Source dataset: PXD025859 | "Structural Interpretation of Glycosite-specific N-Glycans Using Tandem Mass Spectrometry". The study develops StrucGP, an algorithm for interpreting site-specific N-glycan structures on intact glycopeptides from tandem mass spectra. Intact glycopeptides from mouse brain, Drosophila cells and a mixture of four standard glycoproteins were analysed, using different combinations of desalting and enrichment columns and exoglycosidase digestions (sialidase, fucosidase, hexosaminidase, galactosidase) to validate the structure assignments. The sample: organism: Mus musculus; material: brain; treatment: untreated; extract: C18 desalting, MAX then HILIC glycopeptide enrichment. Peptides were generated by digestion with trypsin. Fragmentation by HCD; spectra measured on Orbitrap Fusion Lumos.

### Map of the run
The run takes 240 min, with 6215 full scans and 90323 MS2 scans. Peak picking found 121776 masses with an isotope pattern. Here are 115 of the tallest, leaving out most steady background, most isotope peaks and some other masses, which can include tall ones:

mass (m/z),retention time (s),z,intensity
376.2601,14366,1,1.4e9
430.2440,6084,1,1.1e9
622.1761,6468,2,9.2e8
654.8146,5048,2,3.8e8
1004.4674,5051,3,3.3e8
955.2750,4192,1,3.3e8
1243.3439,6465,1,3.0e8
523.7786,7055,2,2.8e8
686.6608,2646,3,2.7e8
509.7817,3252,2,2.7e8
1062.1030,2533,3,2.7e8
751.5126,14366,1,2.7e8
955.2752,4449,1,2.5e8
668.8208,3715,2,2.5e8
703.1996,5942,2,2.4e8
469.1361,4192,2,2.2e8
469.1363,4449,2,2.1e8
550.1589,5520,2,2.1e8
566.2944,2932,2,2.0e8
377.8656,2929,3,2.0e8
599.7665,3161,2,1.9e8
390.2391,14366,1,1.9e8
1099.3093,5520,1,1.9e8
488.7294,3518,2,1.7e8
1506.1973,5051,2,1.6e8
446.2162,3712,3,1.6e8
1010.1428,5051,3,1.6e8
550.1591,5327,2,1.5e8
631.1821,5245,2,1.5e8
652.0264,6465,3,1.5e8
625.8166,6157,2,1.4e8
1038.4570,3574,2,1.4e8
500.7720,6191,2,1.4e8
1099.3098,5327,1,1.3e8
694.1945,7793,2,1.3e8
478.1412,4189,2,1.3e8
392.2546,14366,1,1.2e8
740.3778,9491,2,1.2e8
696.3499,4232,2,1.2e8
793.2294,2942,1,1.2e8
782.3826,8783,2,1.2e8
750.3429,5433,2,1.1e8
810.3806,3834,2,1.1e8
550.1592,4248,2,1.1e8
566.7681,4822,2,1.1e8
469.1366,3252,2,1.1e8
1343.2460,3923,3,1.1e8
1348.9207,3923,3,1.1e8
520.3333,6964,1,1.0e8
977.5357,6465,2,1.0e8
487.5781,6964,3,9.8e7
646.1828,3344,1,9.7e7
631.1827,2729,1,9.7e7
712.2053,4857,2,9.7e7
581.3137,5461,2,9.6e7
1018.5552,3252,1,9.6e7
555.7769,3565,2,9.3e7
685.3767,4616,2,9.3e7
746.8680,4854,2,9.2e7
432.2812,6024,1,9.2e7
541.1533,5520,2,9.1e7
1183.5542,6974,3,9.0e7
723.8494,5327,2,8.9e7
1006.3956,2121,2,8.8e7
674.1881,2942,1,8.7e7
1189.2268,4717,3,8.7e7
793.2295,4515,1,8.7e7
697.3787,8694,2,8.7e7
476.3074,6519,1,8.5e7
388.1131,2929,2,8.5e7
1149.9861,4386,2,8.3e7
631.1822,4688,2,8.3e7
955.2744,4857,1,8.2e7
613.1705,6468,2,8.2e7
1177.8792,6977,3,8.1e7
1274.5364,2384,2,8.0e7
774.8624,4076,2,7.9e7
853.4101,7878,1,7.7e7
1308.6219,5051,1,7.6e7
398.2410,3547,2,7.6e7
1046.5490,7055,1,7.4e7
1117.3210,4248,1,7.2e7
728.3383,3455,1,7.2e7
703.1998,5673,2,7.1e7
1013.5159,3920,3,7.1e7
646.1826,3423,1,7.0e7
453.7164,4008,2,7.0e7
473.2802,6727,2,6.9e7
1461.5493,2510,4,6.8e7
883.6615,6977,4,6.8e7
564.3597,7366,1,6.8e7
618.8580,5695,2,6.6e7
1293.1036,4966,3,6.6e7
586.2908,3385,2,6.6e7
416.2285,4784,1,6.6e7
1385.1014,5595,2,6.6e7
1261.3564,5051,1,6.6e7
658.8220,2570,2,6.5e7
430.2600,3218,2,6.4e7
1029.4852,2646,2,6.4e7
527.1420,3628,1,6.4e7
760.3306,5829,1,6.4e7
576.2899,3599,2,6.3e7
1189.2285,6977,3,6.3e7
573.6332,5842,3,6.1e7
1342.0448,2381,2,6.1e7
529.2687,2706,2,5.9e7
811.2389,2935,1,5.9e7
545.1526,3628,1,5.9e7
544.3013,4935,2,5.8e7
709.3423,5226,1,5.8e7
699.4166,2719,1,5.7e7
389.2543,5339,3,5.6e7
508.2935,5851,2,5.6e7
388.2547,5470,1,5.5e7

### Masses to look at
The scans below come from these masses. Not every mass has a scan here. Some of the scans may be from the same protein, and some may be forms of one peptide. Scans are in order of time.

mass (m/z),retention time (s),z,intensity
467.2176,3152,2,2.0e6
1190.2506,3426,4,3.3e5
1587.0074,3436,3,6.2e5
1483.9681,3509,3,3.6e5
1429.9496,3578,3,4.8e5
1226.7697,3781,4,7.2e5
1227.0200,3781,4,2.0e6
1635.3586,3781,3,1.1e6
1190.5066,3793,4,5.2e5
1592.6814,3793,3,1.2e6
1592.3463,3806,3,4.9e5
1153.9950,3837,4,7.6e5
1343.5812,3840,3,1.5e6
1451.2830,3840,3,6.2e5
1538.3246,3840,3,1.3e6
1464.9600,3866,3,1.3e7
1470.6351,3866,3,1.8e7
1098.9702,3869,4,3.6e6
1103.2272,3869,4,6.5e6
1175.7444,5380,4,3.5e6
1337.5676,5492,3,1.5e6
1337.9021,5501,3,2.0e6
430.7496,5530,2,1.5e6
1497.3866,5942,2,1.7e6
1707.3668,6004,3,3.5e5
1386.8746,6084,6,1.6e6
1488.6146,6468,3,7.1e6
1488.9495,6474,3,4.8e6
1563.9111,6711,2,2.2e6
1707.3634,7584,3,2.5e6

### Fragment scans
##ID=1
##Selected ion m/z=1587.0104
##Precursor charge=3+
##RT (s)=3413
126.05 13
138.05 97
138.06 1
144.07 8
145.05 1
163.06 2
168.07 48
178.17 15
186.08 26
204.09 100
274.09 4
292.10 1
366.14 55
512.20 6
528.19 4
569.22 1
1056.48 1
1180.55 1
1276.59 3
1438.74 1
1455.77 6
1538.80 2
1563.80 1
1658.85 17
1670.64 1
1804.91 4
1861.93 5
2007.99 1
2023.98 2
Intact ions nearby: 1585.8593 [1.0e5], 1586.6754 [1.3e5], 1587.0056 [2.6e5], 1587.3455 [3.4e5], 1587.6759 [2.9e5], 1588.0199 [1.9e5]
Leading candidate: unidentified

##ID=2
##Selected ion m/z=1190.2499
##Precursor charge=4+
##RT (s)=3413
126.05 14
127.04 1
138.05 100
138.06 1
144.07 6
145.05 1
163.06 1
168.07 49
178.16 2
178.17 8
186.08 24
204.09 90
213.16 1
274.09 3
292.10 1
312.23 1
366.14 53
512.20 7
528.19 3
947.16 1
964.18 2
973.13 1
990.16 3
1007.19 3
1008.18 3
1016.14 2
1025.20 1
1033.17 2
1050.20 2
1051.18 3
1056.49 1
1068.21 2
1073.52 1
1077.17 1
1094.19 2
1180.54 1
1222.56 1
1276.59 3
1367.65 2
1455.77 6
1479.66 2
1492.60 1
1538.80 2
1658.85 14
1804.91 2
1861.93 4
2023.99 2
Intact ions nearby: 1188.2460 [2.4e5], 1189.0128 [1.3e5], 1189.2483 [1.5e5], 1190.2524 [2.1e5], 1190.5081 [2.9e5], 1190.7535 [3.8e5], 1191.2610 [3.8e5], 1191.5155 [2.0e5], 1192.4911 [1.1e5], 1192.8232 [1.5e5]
Leading candidate: VLVAPPSEEANTTK with an N-glycan of about 3301 Da, composition not settled, taking the precursor as the M+1 isotope peak, probability 90%
Annotated peaks: 138.05 (ox HexNAc fragment), 144.07 (ox HexNAc fragment), 168.07 (ox HexNAc-2H2O), 186.08 (ox HexNAc-H2O), 204.09 (ox HexNAc), 213.16 (b2), 274.09 (ox NeuAc-H2O), 292.10 (ox NeuAc), 312.23 (b3), 366.14 (ox HexHexNAc), 512.20 (ox HexHexNAcFuc), 528.19 (ox Hex2HexNAc), 1056.49 (y10-NH3), 1073.52 (y10), 1455.77 (Y0), 1658.85 (Y1), 1804.91 (Y1+Fuc), 1861.93 (Y2), 2023.99 (Y3)

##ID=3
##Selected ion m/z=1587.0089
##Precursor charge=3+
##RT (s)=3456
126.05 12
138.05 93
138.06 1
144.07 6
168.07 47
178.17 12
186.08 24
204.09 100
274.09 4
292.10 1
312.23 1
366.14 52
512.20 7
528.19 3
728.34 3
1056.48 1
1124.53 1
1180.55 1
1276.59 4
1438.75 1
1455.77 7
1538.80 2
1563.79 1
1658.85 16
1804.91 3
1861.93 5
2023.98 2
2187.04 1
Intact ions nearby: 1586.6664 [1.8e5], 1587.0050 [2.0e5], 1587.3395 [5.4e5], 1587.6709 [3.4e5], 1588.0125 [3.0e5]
Leading candidate: no peptide assigned

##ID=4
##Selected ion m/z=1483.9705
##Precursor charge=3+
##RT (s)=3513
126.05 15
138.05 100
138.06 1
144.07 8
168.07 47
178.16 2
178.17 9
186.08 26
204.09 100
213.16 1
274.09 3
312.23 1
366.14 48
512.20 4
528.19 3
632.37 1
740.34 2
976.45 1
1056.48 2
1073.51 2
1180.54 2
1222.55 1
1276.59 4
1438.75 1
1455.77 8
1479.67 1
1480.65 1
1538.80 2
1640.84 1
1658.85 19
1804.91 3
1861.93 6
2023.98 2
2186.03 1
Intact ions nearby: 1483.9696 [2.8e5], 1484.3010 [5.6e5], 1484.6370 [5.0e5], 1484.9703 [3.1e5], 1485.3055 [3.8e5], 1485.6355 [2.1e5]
Leading candidate: VLVAPPSEEANTTK plus an N-glycan near 2994 Da; its composition is open, probability 90%
Annotated peaks: 138.05 (ox HexNAc fragment), 144.07 (ox HexNAc fragment), 168.07 (ox HexNAc-2H2O), 186.08 (ox HexNAc-H2O), 204.09 (ox HexNAc), 213.16 (b2), 312.23 (b3), 366.14 (ox HexHexNAc), 512.20 (ox HexHexNAcFuc), 528.19 (ox Hex2HexNAc), 976.45 (y9), 1056.48 (y10-NH3), 1073.51 (y10), 1455.77 (Y0), 1658.85 (Y1), 1804.91 (Y1+Fuc), 1861.93 (Y2), 2023.98 (Y3), 2186.03 (Y4)

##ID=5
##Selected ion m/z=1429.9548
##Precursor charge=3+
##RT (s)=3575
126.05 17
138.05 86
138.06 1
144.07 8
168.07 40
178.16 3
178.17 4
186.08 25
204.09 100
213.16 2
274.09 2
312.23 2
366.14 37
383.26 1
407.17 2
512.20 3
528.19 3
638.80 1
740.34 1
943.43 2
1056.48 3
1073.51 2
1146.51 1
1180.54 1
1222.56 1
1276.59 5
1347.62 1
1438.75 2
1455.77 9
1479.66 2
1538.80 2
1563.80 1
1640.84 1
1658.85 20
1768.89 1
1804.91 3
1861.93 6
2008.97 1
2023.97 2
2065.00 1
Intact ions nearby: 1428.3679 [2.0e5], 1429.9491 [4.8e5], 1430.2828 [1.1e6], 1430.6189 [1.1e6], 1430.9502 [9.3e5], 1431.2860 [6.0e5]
Leading candidate: VLVAPPSEEANTTK, glycosylated (about 2832 Da of glycan, composition uncertain), probability 90%
Annotated peaks: 138.05 (ox HexNAc fragment), 144.07 (ox HexNAc fragment), 168.07 (ox HexNAc-2H2O), 186.08 (ox HexNAc-H2O), 204.09 (ox HexNAc), 213.16 (b2), 312.23 (b3), 366.14 (ox HexHexNAc), 383.26 (b4), 512.20 (ox HexHexNAcFuc), 528.19 (ox Hex2HexNAc), 1056.48 (y10-NH3), 1073.51 (y10), 1455.77 (Y0), 1658.85 (Y1), 1804.91 (Y1+Fuc), 1861.93 (Y2), 2023.97 (Y3)

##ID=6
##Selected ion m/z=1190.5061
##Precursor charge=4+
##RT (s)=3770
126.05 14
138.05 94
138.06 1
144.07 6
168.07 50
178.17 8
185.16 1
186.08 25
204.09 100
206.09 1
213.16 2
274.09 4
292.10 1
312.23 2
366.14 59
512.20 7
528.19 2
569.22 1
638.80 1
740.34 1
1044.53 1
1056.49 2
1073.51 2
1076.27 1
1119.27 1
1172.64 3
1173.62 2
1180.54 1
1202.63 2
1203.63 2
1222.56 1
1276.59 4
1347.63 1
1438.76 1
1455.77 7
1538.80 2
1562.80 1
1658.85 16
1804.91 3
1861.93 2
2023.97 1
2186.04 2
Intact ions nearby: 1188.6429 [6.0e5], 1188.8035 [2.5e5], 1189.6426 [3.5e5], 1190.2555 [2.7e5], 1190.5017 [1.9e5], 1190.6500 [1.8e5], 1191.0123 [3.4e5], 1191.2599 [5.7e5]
Leading candidate: VLVAPPSEEANTTK carrying about 3301 Da of N-glycan of unsettled composition, taking the precursor as the M+2 isotope peak, probability 90%
Annotated peaks: 138.05 (ox HexNAc fragment), 144.07 (ox HexNAc fragment), 168.07 (ox HexNAc-2H2O), 185.16 (a2), 186.08 (ox HexNAc-H2O), 204.09 (ox HexNAc), 213.16 (b2), 274.09 (ox NeuAc-H2O), 292.10 (ox NeuAc), 312.23 (b3), 366.14 (ox HexHexNAc), 512.20 (ox HexHexNAcFuc), 528.19 (ox Hex2HexNAc), 1056.49 (y10-NH3), 1073.51 (y10), 1455.77 (Y0), 1658.85 (Y1), 1804.91 (Y1+Fuc), 1861.93 (Y2), 2023.97 (Y3), 2186.04 (Y4)

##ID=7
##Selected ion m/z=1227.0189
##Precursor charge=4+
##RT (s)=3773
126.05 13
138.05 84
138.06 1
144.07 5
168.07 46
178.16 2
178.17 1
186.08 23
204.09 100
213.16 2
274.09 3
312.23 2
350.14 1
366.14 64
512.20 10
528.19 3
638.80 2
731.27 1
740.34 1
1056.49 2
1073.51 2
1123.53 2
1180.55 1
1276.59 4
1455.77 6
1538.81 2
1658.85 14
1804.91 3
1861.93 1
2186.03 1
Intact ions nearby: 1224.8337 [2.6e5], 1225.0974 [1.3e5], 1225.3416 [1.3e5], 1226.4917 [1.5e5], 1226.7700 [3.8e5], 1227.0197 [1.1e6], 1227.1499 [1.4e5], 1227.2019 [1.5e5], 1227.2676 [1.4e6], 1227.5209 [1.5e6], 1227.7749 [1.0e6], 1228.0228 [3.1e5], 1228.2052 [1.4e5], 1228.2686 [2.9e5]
Leading candidate: VLVAPPSEEANTTK carrying about 3447 Da of N-glycan of unsettled composition, taking the precursor as the M+2 isotope peak, probability 90%
Annotated peaks: 138.05 (ox HexNAc fragment), 144.07 (ox HexNAc fragment), 168.07 (ox HexNAc-2H2O), 186.08 (ox HexNAc-H2O), 204.09 (ox HexNAc), 213.16 (b2), 274.09 (ox NeuAc-H2O), 312.23 (b3), 366.14 (ox HexHexNAc), 512.20 (ox HexHexNAcFuc), 528.19 (ox Hex2HexNAc), 1056.49 (y10-NH3), 1073.51 (y10), 1455.77 (Y0), 1658.85 (Y1), 1804.91 (Y1+Fuc), 1861.93 (Y2), 2186.03 (Y4)

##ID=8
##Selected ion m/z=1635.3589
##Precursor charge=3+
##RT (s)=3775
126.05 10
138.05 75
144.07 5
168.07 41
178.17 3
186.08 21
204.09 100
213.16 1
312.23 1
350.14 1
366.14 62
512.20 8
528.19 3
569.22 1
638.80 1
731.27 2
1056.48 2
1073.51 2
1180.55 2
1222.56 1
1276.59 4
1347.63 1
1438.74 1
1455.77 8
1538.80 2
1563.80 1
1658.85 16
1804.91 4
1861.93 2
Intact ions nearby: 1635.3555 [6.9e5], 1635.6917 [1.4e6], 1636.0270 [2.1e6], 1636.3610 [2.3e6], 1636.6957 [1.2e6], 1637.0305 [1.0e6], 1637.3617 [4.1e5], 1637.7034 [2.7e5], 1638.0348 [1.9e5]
Leading candidate: VLVAPPSEEANTTK with an N-glycan of about 3447 Da, composition not settled, taking the precursor as the M+1 isotope peak, probability 90%
Annotated peaks: 138.05 (ox HexNAc fragment), 144.07 (ox HexNAc fragment), 168.07 (ox HexNAc-2H2O), 186.08 (ox HexNAc-H2O), 204.09 (ox HexNAc), 213.16 (b2), 312.23 (b3), 366.14 (ox HexHexNAc), 512.20 (ox HexHexNAcFuc), 528.19 (ox Hex2HexNAc), 1056.48 (y10-NH3), 1073.51 (y10), 1455.77 (Y0), 1658.85 (Y1), 1804.91 (Y1+Fuc), 1861.93 (Y2)

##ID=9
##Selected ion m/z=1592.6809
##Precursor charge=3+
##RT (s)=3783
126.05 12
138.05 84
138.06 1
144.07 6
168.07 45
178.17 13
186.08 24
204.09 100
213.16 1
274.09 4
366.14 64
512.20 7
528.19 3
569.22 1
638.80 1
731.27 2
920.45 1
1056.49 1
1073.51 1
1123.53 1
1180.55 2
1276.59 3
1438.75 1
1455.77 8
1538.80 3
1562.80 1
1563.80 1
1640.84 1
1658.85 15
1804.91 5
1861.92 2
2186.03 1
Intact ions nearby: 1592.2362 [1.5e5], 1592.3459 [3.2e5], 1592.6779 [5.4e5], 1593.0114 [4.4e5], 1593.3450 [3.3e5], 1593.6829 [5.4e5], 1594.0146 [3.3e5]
Leading candidate: unidentified

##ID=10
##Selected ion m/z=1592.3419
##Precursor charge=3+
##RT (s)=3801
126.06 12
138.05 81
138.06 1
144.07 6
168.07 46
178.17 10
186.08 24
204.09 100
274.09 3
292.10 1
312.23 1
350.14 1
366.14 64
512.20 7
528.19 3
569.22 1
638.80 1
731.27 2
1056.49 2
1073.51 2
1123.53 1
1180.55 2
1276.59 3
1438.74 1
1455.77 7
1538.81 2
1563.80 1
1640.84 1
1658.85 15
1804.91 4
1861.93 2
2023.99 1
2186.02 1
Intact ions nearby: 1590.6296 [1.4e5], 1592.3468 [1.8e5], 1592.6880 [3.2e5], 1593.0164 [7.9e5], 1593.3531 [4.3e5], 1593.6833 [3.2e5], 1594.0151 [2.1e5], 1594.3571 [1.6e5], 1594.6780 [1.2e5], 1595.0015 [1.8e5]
Leading candidate: no peptide assigned

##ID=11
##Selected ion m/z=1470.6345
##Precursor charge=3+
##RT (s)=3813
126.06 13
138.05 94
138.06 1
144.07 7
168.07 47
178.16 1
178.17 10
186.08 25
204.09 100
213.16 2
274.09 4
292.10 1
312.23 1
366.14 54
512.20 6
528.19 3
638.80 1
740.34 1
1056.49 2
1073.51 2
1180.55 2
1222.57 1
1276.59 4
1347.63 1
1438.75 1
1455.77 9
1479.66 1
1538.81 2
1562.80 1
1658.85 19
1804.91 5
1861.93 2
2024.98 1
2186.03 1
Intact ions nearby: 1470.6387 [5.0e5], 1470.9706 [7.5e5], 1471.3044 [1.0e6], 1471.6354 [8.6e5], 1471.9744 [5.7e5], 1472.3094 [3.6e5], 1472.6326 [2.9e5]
Leading candidate: VLVAPPSEEANTTK carrying about 2953 Da of N-glycan of unsettled composition, taking the precursor as the M+1 isotope peak, probability 90%
Annotated peaks: 138.05 (ox HexNAc fragment), 144.07 (ox HexNAc fragment), 168.07 (ox HexNAc-2H2O), 186.08 (ox HexNAc-H2O), 204.09 (ox HexNAc), 213.16 (b2), 312.23 (b3), 366.14 (ox HexHexNAc), 512.20 (ox HexHexNAcFuc), 528.19 (ox Hex2HexNAc), 1056.49 (y10-NH3), 1073.51 (y10), 1455.77 (Y0), 1658.85 (Y1), 1804.91 (Y1+Fuc), 1861.93 (Y2), 2186.03 (Y4)

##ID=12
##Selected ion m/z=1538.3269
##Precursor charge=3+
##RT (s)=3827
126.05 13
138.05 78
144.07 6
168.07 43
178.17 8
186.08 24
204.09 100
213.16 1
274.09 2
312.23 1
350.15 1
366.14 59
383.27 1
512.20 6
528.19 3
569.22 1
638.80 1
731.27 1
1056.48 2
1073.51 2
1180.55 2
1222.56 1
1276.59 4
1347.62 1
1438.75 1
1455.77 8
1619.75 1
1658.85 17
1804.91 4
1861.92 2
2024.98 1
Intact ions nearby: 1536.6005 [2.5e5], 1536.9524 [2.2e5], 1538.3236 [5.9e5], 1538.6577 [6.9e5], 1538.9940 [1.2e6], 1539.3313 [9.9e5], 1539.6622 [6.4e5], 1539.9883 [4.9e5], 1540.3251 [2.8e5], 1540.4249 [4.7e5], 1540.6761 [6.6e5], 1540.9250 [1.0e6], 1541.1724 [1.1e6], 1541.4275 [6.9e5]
Leading candidate: VLVAPPSEEANTTK carrying about 3156 Da of N-glycan of unsettled composition, taking the precursor as the M+1 isotope peak, probability 90%
Annotated peaks: 138.05 (ox HexNAc fragment), 144.07 (ox HexNAc fragment), 168.07 (ox HexNAc-2H2O), 186.08 (ox HexNAc-H2O), 204.09 (ox HexNAc), 213.16 (b2), 312.23 (b3), 366.14 (ox HexHexNAc), 383.27 (b4), 512.20 (ox HexHexNAcFuc), 528.19 (ox Hex2HexNAc), 1056.48 (y10-NH3), 1073.51 (y10), 1455.77 (Y0), 1658.85 (Y1), 1804.91 (Y1+Fuc), 1861.92 (Y2)

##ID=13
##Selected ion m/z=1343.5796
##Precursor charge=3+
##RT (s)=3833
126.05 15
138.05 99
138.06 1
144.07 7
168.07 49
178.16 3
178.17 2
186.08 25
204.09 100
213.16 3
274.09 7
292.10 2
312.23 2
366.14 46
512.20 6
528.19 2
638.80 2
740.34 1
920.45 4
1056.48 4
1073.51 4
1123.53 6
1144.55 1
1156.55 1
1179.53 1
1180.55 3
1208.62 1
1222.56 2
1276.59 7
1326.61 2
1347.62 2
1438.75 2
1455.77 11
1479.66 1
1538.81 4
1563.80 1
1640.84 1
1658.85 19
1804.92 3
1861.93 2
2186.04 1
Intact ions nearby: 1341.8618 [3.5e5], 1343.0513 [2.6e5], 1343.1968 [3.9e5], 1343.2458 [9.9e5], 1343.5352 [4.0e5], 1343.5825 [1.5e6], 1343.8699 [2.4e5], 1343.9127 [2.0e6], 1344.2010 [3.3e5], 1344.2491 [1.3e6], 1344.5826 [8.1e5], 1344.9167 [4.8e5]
Leading candidate: VLVAPPSEEANTTK, glycosylated (about 2571 Da of glycan, composition uncertain), taking the precursor as the M+2 isotope peak, probability 90%
Annotated peaks: 138.05 (ox HexNAc fragment), 144.07 (ox HexNAc fragment), 168.07 (ox HexNAc-2H2O), 186.08 (ox HexNAc-H2O), 204.09 (ox HexNAc), 213.16 (b2), 274.09 (ox NeuAc-H2O), 292.10 (ox NeuAc), 312.23 (b3), 366.14 (ox HexHexNAc), 512.20 (ox HexHexNAcFuc), 528.19 (ox Hex2HexNAc), 1056.48 (y10-NH3), 1073.51 (y10), 1144.55 (y11), 1208.62 (b12), 1455.77 (Y0), 1658.85 (Y1), 1804.92 (Y1+Fuc), 1861.93 (Y2), 2186.04 (Y4)

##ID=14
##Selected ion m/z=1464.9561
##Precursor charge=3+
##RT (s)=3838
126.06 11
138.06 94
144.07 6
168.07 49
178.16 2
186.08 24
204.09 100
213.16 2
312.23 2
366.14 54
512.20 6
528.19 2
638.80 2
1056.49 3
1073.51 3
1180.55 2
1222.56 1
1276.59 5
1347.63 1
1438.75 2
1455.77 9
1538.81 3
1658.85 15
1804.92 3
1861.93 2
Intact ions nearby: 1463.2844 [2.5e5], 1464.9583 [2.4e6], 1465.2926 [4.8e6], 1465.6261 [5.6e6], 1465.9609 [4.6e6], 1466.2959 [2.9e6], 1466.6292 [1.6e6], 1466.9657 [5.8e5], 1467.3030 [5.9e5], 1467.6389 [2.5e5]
Leading candidate: VLVAPPSEEANTTK with an N-glycan of about 2936 Da, composition not settled, taking the precursor as the M+1 isotope peak, probability 90%
Annotated peaks: 138.06 (ox HexNAc fragment), 144.07 (ox HexNAc fragment), 168.07 (ox HexNAc-2H2O), 186.08 (ox HexNAc-H2O), 204.09 (ox HexNAc), 213.16 (b2), 312.23 (b3), 366.14 (ox HexHexNAc), 512.20 (ox HexHexNAcFuc), 528.19 (ox Hex2HexNAc), 1056.49 (y10-NH3), 1073.51 (y10), 1455.77 (Y0), 1658.85 (Y1), 1804.92 (Y1+Fuc), 1861.93 (Y2)

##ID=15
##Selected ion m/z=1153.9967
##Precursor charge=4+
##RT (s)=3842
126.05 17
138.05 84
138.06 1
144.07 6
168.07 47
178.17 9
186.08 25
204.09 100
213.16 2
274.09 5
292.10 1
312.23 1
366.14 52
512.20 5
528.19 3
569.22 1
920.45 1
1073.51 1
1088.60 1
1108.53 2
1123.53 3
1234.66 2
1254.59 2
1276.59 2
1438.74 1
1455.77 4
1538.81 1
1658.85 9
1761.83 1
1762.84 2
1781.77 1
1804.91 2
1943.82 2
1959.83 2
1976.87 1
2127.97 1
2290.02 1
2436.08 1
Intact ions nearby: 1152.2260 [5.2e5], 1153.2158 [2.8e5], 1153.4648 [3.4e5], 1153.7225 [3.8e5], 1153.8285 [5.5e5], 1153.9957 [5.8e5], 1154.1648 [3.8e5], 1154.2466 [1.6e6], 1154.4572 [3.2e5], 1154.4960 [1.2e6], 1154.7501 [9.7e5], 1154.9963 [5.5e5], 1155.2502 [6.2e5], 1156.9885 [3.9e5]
Leading candidate: VLVAPPSEEANTTK carrying about 3156 Da of N-glycan of unsettled composition, taking the precursor as the M+1 isotope peak, probability 90%
Annotated peaks: 138.05 (ox HexNAc fragment), 144.07 (ox HexNAc fragment), 168.07 (ox HexNAc-2H2O), 186.08 (ox HexNAc-H2O), 204.09 (ox HexNAc), 213.16 (b2), 312.23 (b3), 366.14 (ox HexHexNAc), 512.20 (ox HexHexNAcFuc), 528.19 (ox Hex2HexNAc), 1073.51 (y10), 1455.77 (Y0), 1658.85 (Y1), 1804.91 (Y1+Fuc)

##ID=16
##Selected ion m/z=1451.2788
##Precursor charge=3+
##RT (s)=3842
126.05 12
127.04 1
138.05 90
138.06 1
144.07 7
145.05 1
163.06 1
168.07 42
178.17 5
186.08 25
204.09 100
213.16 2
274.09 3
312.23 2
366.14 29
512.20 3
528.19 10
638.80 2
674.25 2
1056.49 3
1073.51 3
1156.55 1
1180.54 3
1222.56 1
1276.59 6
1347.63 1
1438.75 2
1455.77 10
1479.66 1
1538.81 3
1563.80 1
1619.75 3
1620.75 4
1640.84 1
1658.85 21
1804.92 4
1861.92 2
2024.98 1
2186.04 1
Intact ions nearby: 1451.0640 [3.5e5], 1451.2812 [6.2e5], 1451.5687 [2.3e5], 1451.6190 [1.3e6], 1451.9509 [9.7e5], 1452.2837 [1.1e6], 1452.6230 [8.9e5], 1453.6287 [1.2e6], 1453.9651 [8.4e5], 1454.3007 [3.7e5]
Leading candidate: VLVAPPSEEANTTK, glycosylated (about 2895 Da of glycan, composition uncertain), taking the precursor as the M+1 isotope peak, probability 90%
Annotated peaks: 138.05 (ox HexNAc fragment), 144.07 (ox HexNAc fragment), 168.07 (ox HexNAc-2H2O), 186.08 (ox HexNAc-H2O), 204.09 (ox HexNAc), 213.16 (b2), 274.09 (ox NeuAc-H2O), 312.23 (b3), 366.14 (ox HexHexNAc), 512.20 (ox HexHexNAcFuc), 528.19 (ox Hex2HexNAc), 1056.49 (y10-NH3), 1073.51 (y10), 1455.77 (Y0), 1658.85 (Y1), 1804.92 (Y1+Fuc), 1861.92 (Y2), 2186.04 (Y4)

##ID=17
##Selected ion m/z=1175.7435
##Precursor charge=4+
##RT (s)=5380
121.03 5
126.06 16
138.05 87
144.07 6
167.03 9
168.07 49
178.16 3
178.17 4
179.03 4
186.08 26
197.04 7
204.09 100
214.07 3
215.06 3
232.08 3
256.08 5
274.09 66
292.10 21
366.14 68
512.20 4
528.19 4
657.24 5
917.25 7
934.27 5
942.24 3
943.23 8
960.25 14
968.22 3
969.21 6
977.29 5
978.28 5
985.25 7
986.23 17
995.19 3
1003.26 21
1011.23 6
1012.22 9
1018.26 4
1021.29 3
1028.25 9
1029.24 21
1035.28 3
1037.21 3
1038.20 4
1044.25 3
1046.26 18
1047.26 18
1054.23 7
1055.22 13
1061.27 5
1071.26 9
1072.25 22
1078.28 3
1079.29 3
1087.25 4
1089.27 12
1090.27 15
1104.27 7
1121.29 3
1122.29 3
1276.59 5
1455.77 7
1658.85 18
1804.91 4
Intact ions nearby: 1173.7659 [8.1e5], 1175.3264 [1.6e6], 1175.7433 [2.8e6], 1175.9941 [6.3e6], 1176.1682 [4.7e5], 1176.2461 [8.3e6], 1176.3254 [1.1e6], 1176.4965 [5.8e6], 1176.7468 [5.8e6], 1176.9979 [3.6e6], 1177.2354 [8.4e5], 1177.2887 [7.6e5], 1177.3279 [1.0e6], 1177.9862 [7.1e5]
Leading candidate: none found

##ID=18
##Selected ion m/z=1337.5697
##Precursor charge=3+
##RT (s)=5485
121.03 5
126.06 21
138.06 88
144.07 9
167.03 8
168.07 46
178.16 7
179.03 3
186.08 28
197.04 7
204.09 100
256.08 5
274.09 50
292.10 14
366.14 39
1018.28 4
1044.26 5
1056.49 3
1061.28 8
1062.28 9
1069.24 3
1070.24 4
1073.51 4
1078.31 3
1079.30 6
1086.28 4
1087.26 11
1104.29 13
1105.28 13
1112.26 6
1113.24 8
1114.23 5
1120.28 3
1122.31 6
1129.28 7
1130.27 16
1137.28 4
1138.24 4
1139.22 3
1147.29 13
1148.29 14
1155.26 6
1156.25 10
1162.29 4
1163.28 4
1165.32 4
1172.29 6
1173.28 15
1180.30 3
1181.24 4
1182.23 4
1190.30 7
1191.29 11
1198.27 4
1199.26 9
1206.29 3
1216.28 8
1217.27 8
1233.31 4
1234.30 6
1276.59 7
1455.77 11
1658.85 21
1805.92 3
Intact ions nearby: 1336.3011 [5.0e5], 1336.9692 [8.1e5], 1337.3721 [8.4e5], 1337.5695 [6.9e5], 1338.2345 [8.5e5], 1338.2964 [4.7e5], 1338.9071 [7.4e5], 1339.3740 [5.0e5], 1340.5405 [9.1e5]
Leading candidate: none found

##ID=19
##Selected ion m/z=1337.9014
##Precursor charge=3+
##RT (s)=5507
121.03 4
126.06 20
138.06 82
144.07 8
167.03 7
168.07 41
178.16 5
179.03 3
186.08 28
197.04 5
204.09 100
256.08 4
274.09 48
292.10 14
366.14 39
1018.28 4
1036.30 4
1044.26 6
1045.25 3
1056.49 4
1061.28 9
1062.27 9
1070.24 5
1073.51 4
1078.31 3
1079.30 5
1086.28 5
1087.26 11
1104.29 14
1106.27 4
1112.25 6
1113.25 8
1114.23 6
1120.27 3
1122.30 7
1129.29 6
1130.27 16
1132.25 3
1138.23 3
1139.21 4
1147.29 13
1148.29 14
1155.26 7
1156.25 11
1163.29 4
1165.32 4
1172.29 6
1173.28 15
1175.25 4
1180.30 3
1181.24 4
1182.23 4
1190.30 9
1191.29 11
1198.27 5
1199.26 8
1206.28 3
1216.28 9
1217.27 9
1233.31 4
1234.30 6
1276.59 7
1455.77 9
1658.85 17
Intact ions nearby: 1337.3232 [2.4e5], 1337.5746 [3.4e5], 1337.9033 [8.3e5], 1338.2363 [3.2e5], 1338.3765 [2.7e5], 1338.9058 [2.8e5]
Leading candidate: not identified

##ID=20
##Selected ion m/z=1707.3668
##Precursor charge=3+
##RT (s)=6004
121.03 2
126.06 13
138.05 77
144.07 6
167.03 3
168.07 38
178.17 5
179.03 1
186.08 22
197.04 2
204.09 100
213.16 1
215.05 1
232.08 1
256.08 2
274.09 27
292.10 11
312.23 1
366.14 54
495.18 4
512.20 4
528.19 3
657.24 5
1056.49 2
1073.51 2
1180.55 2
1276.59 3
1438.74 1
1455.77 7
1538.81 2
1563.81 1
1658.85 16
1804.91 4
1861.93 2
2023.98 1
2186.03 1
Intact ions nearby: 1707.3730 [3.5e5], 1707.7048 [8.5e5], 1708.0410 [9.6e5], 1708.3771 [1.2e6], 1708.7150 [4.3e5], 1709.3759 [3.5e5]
Leading candidate: VLVAPPSEEAN(+3663.29)TTK isolated at M+1, probability 90%
Annotated peaks: 138.05 (ox HexNAc fragment), 144.07 (ox HexNAc fragment), 168.07 (ox HexNAc-2H2O), 186.08 (ox HexNAc-H2O), 204.09 (ox HexNAc), 213.16 (b2), 274.09 (ox NeuAc-H2O), 292.10 (ox NeuAc), 312.23 (b3), 366.14 (ox HexHexNAc), 512.20 (ox HexHexNAcFuc), 528.19 (ox Hex2HexNAc), 657.24 (ox HexHexNAcNeuAc), 1056.49 (y10-NH3), 1073.51 (y10), 1455.77 (Y0), 1658.85 (Y1), 1804.91 (Y1+Fuc), 1861.93 (Y2), 2023.98 (Y3), 2186.03 (Y4)

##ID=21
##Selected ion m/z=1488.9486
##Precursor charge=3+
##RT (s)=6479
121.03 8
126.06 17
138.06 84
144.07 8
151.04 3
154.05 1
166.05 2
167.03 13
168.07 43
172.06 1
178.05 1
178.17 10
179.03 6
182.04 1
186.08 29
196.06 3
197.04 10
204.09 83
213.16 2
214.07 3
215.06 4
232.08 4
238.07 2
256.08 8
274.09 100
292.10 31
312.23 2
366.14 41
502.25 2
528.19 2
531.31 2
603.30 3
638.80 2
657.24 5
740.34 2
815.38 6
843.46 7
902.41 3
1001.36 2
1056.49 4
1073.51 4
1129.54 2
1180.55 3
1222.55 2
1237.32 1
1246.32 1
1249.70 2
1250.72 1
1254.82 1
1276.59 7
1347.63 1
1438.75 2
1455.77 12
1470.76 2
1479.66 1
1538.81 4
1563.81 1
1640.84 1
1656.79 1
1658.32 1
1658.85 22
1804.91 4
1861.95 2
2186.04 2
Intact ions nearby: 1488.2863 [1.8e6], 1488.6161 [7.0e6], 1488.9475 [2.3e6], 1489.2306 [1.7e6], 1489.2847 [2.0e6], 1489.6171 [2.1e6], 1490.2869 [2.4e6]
Leading candidate: VLVAPPSEEAN(+3007.06)TTK isolated at M+2, probability 90%
Annotated peaks: 138.06 (ox HexNAc fragment), 144.07 (ox HexNAc fragment), 168.07 (ox HexNAc-2H2O), 186.08 (ox HexNAc-H2O), 204.09 (ox HexNAc), 213.16 (b2), 274.09 (ox NeuAc-H2O), 292.10 (ox NeuAc), 312.23 (b3), 366.14 (ox HexHexNAc), 528.19 (ox Hex2HexNAc), 657.24 (ox HexHexNAcNeuAc), 1056.49 (y10-NH3), 1073.51 (y10), 1455.77 (Y0), 1658.85 (Y1), 1804.91 (Y1+Fuc), 1861.95 (Y2), 2186.04 (Y4)

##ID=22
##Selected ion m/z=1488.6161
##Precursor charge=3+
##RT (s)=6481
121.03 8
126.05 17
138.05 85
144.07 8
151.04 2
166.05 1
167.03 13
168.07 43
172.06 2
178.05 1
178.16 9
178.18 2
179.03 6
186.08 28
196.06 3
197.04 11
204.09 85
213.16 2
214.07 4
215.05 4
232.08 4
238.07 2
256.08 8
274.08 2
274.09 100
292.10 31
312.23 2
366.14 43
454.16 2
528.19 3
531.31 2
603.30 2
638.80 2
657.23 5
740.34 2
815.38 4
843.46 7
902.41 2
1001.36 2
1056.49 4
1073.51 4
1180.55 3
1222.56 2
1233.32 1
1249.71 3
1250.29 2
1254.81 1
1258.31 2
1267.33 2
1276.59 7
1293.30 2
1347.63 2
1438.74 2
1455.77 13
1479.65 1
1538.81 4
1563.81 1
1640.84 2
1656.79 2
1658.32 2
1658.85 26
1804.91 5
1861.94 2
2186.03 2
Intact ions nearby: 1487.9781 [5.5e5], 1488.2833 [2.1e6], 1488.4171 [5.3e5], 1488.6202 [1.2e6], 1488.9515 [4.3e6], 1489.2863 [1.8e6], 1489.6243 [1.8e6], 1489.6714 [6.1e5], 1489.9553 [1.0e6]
Leading candidate: VLVAPPSEEAN(+3007.06)TTK isolated at M+1, probability 90%
Annotated peaks: 138.05 (ox HexNAc fragment), 144.07 (ox HexNAc fragment), 168.07 (ox HexNAc-2H2O), 186.08 (ox HexNAc-H2O), 204.09 (ox HexNAc), 213.16 (b2), 274.09 (ox NeuAc-H2O), 292.10 (ox NeuAc), 312.23 (b3), 366.14 (ox HexHexNAc), 528.19 (ox Hex2HexNAc), 657.23 (ox HexHexNAcNeuAc), 1056.49 (y10-NH3), 1073.51 (y10), 1455.77 (Y0), 1658.85 (Y1), 1804.91 (Y1+Fuc), 1861.94 (Y2), 2186.03 (Y4)

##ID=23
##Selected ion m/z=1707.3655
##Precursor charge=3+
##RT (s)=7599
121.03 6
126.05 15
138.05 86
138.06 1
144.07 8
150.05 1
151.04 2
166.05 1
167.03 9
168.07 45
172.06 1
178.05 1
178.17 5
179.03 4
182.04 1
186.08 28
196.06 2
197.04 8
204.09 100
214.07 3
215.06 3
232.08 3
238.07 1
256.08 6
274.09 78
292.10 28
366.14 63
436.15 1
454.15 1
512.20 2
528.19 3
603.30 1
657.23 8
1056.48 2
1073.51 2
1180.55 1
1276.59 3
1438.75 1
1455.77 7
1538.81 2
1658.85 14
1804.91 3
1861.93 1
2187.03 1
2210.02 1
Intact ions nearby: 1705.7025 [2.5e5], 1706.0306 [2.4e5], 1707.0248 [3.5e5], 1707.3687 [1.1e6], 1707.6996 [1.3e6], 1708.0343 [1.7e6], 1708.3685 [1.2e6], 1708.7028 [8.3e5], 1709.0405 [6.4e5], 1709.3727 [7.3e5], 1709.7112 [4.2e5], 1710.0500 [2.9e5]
Leading candidate: unknown

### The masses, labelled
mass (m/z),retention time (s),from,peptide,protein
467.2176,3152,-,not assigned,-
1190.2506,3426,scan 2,"VLVAPPSEEANTTK plus an N-glycan near 3301 Da; its composition is open, taking the precursor as the M+1 isotope peak",Slc1a2
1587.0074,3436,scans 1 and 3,not assigned,-
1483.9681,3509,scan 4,"VLVAPPSEEANTTK, glycosylated (about 2994 Da of glycan, composition uncertain)",Slc1a2
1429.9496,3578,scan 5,"VLVAPPSEEANTTK, glycosylated (about 2832 Da of glycan, composition uncertain)",Slc1a2
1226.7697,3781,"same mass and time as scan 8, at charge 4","VLVAPPSEEANTTK, glycosylated (about 3447 Da of glycan, composition uncertain), taking the precursor as the M+1 isotope peak",Slc1a2
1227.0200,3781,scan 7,"VLVAPPSEEANTTK, glycosylated (about 3447 Da of glycan, composition uncertain), taking the precursor as the M+2 isotope peak",Slc1a2
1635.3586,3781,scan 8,"VLVAPPSEEANTTK carrying about 3447 Da of N-glycan of unsettled composition, taking the precursor as the M+1 isotope peak",Slc1a2
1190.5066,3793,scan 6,"VLVAPPSEEANTTK with an N-glycan of about 3301 Da, composition not settled, taking the precursor as the M+2 isotope peak",Slc1a2
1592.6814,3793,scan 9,not assigned,-
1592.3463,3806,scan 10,not assigned,-
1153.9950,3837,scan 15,"VLVAPPSEEANTTK plus an N-glycan near 3156 Da; its composition is open, taking the precursor as the M+1 isotope peak",Slc1a2
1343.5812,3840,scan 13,"VLVAPPSEEANTTK plus an N-glycan near 2571 Da; its composition is open, taking the precursor as the M+2 isotope peak",Slc1a2
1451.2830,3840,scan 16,"VLVAPPSEEANTTK plus an N-glycan near 2895 Da; its composition is open, taking the precursor as the M+1 isotope peak",Slc1a2
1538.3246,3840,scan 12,"VLVAPPSEEANTTK, glycosylated (about 3156 Da of glycan, composition uncertain), taking the precursor as the M+1 isotope peak",Slc1a2
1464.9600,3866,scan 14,"VLVAPPSEEANTTK with an N-glycan of about 2936 Da, composition not settled, taking the precursor as the M+1 isotope peak",Slc1a2
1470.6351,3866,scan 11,"VLVAPPSEEANTTK with an N-glycan of about 2953 Da, composition not settled, taking the precursor as the M+1 isotope peak",Slc1a2
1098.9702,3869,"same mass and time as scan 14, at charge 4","VLVAPPSEEANTTK plus an N-glycan near 2936 Da; its composition is open, taking the precursor as the M+1 isotope peak",Slc1a2
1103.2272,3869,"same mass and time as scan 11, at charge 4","VLVAPPSEEANTTK plus an N-glycan near 2953 Da; its composition is open, taking the precursor as the M+1 isotope peak",Slc1a2
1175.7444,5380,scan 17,not assigned,-
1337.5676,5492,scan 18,not assigned,-
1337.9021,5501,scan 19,not assigned,-
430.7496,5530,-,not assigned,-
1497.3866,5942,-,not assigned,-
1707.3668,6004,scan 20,VLVAPPSEEAN(+3663.29)TTK isolated at M+1,Slc1a2
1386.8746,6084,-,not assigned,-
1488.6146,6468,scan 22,VLVAPPSEEAN(+3007.06)TTK isolated at M+1,Slc1a2
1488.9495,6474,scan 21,VLVAPPSEEAN(+3007.06)TTK isolated at M+2,Slc1a2
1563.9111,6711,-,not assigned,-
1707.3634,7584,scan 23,not assigned,-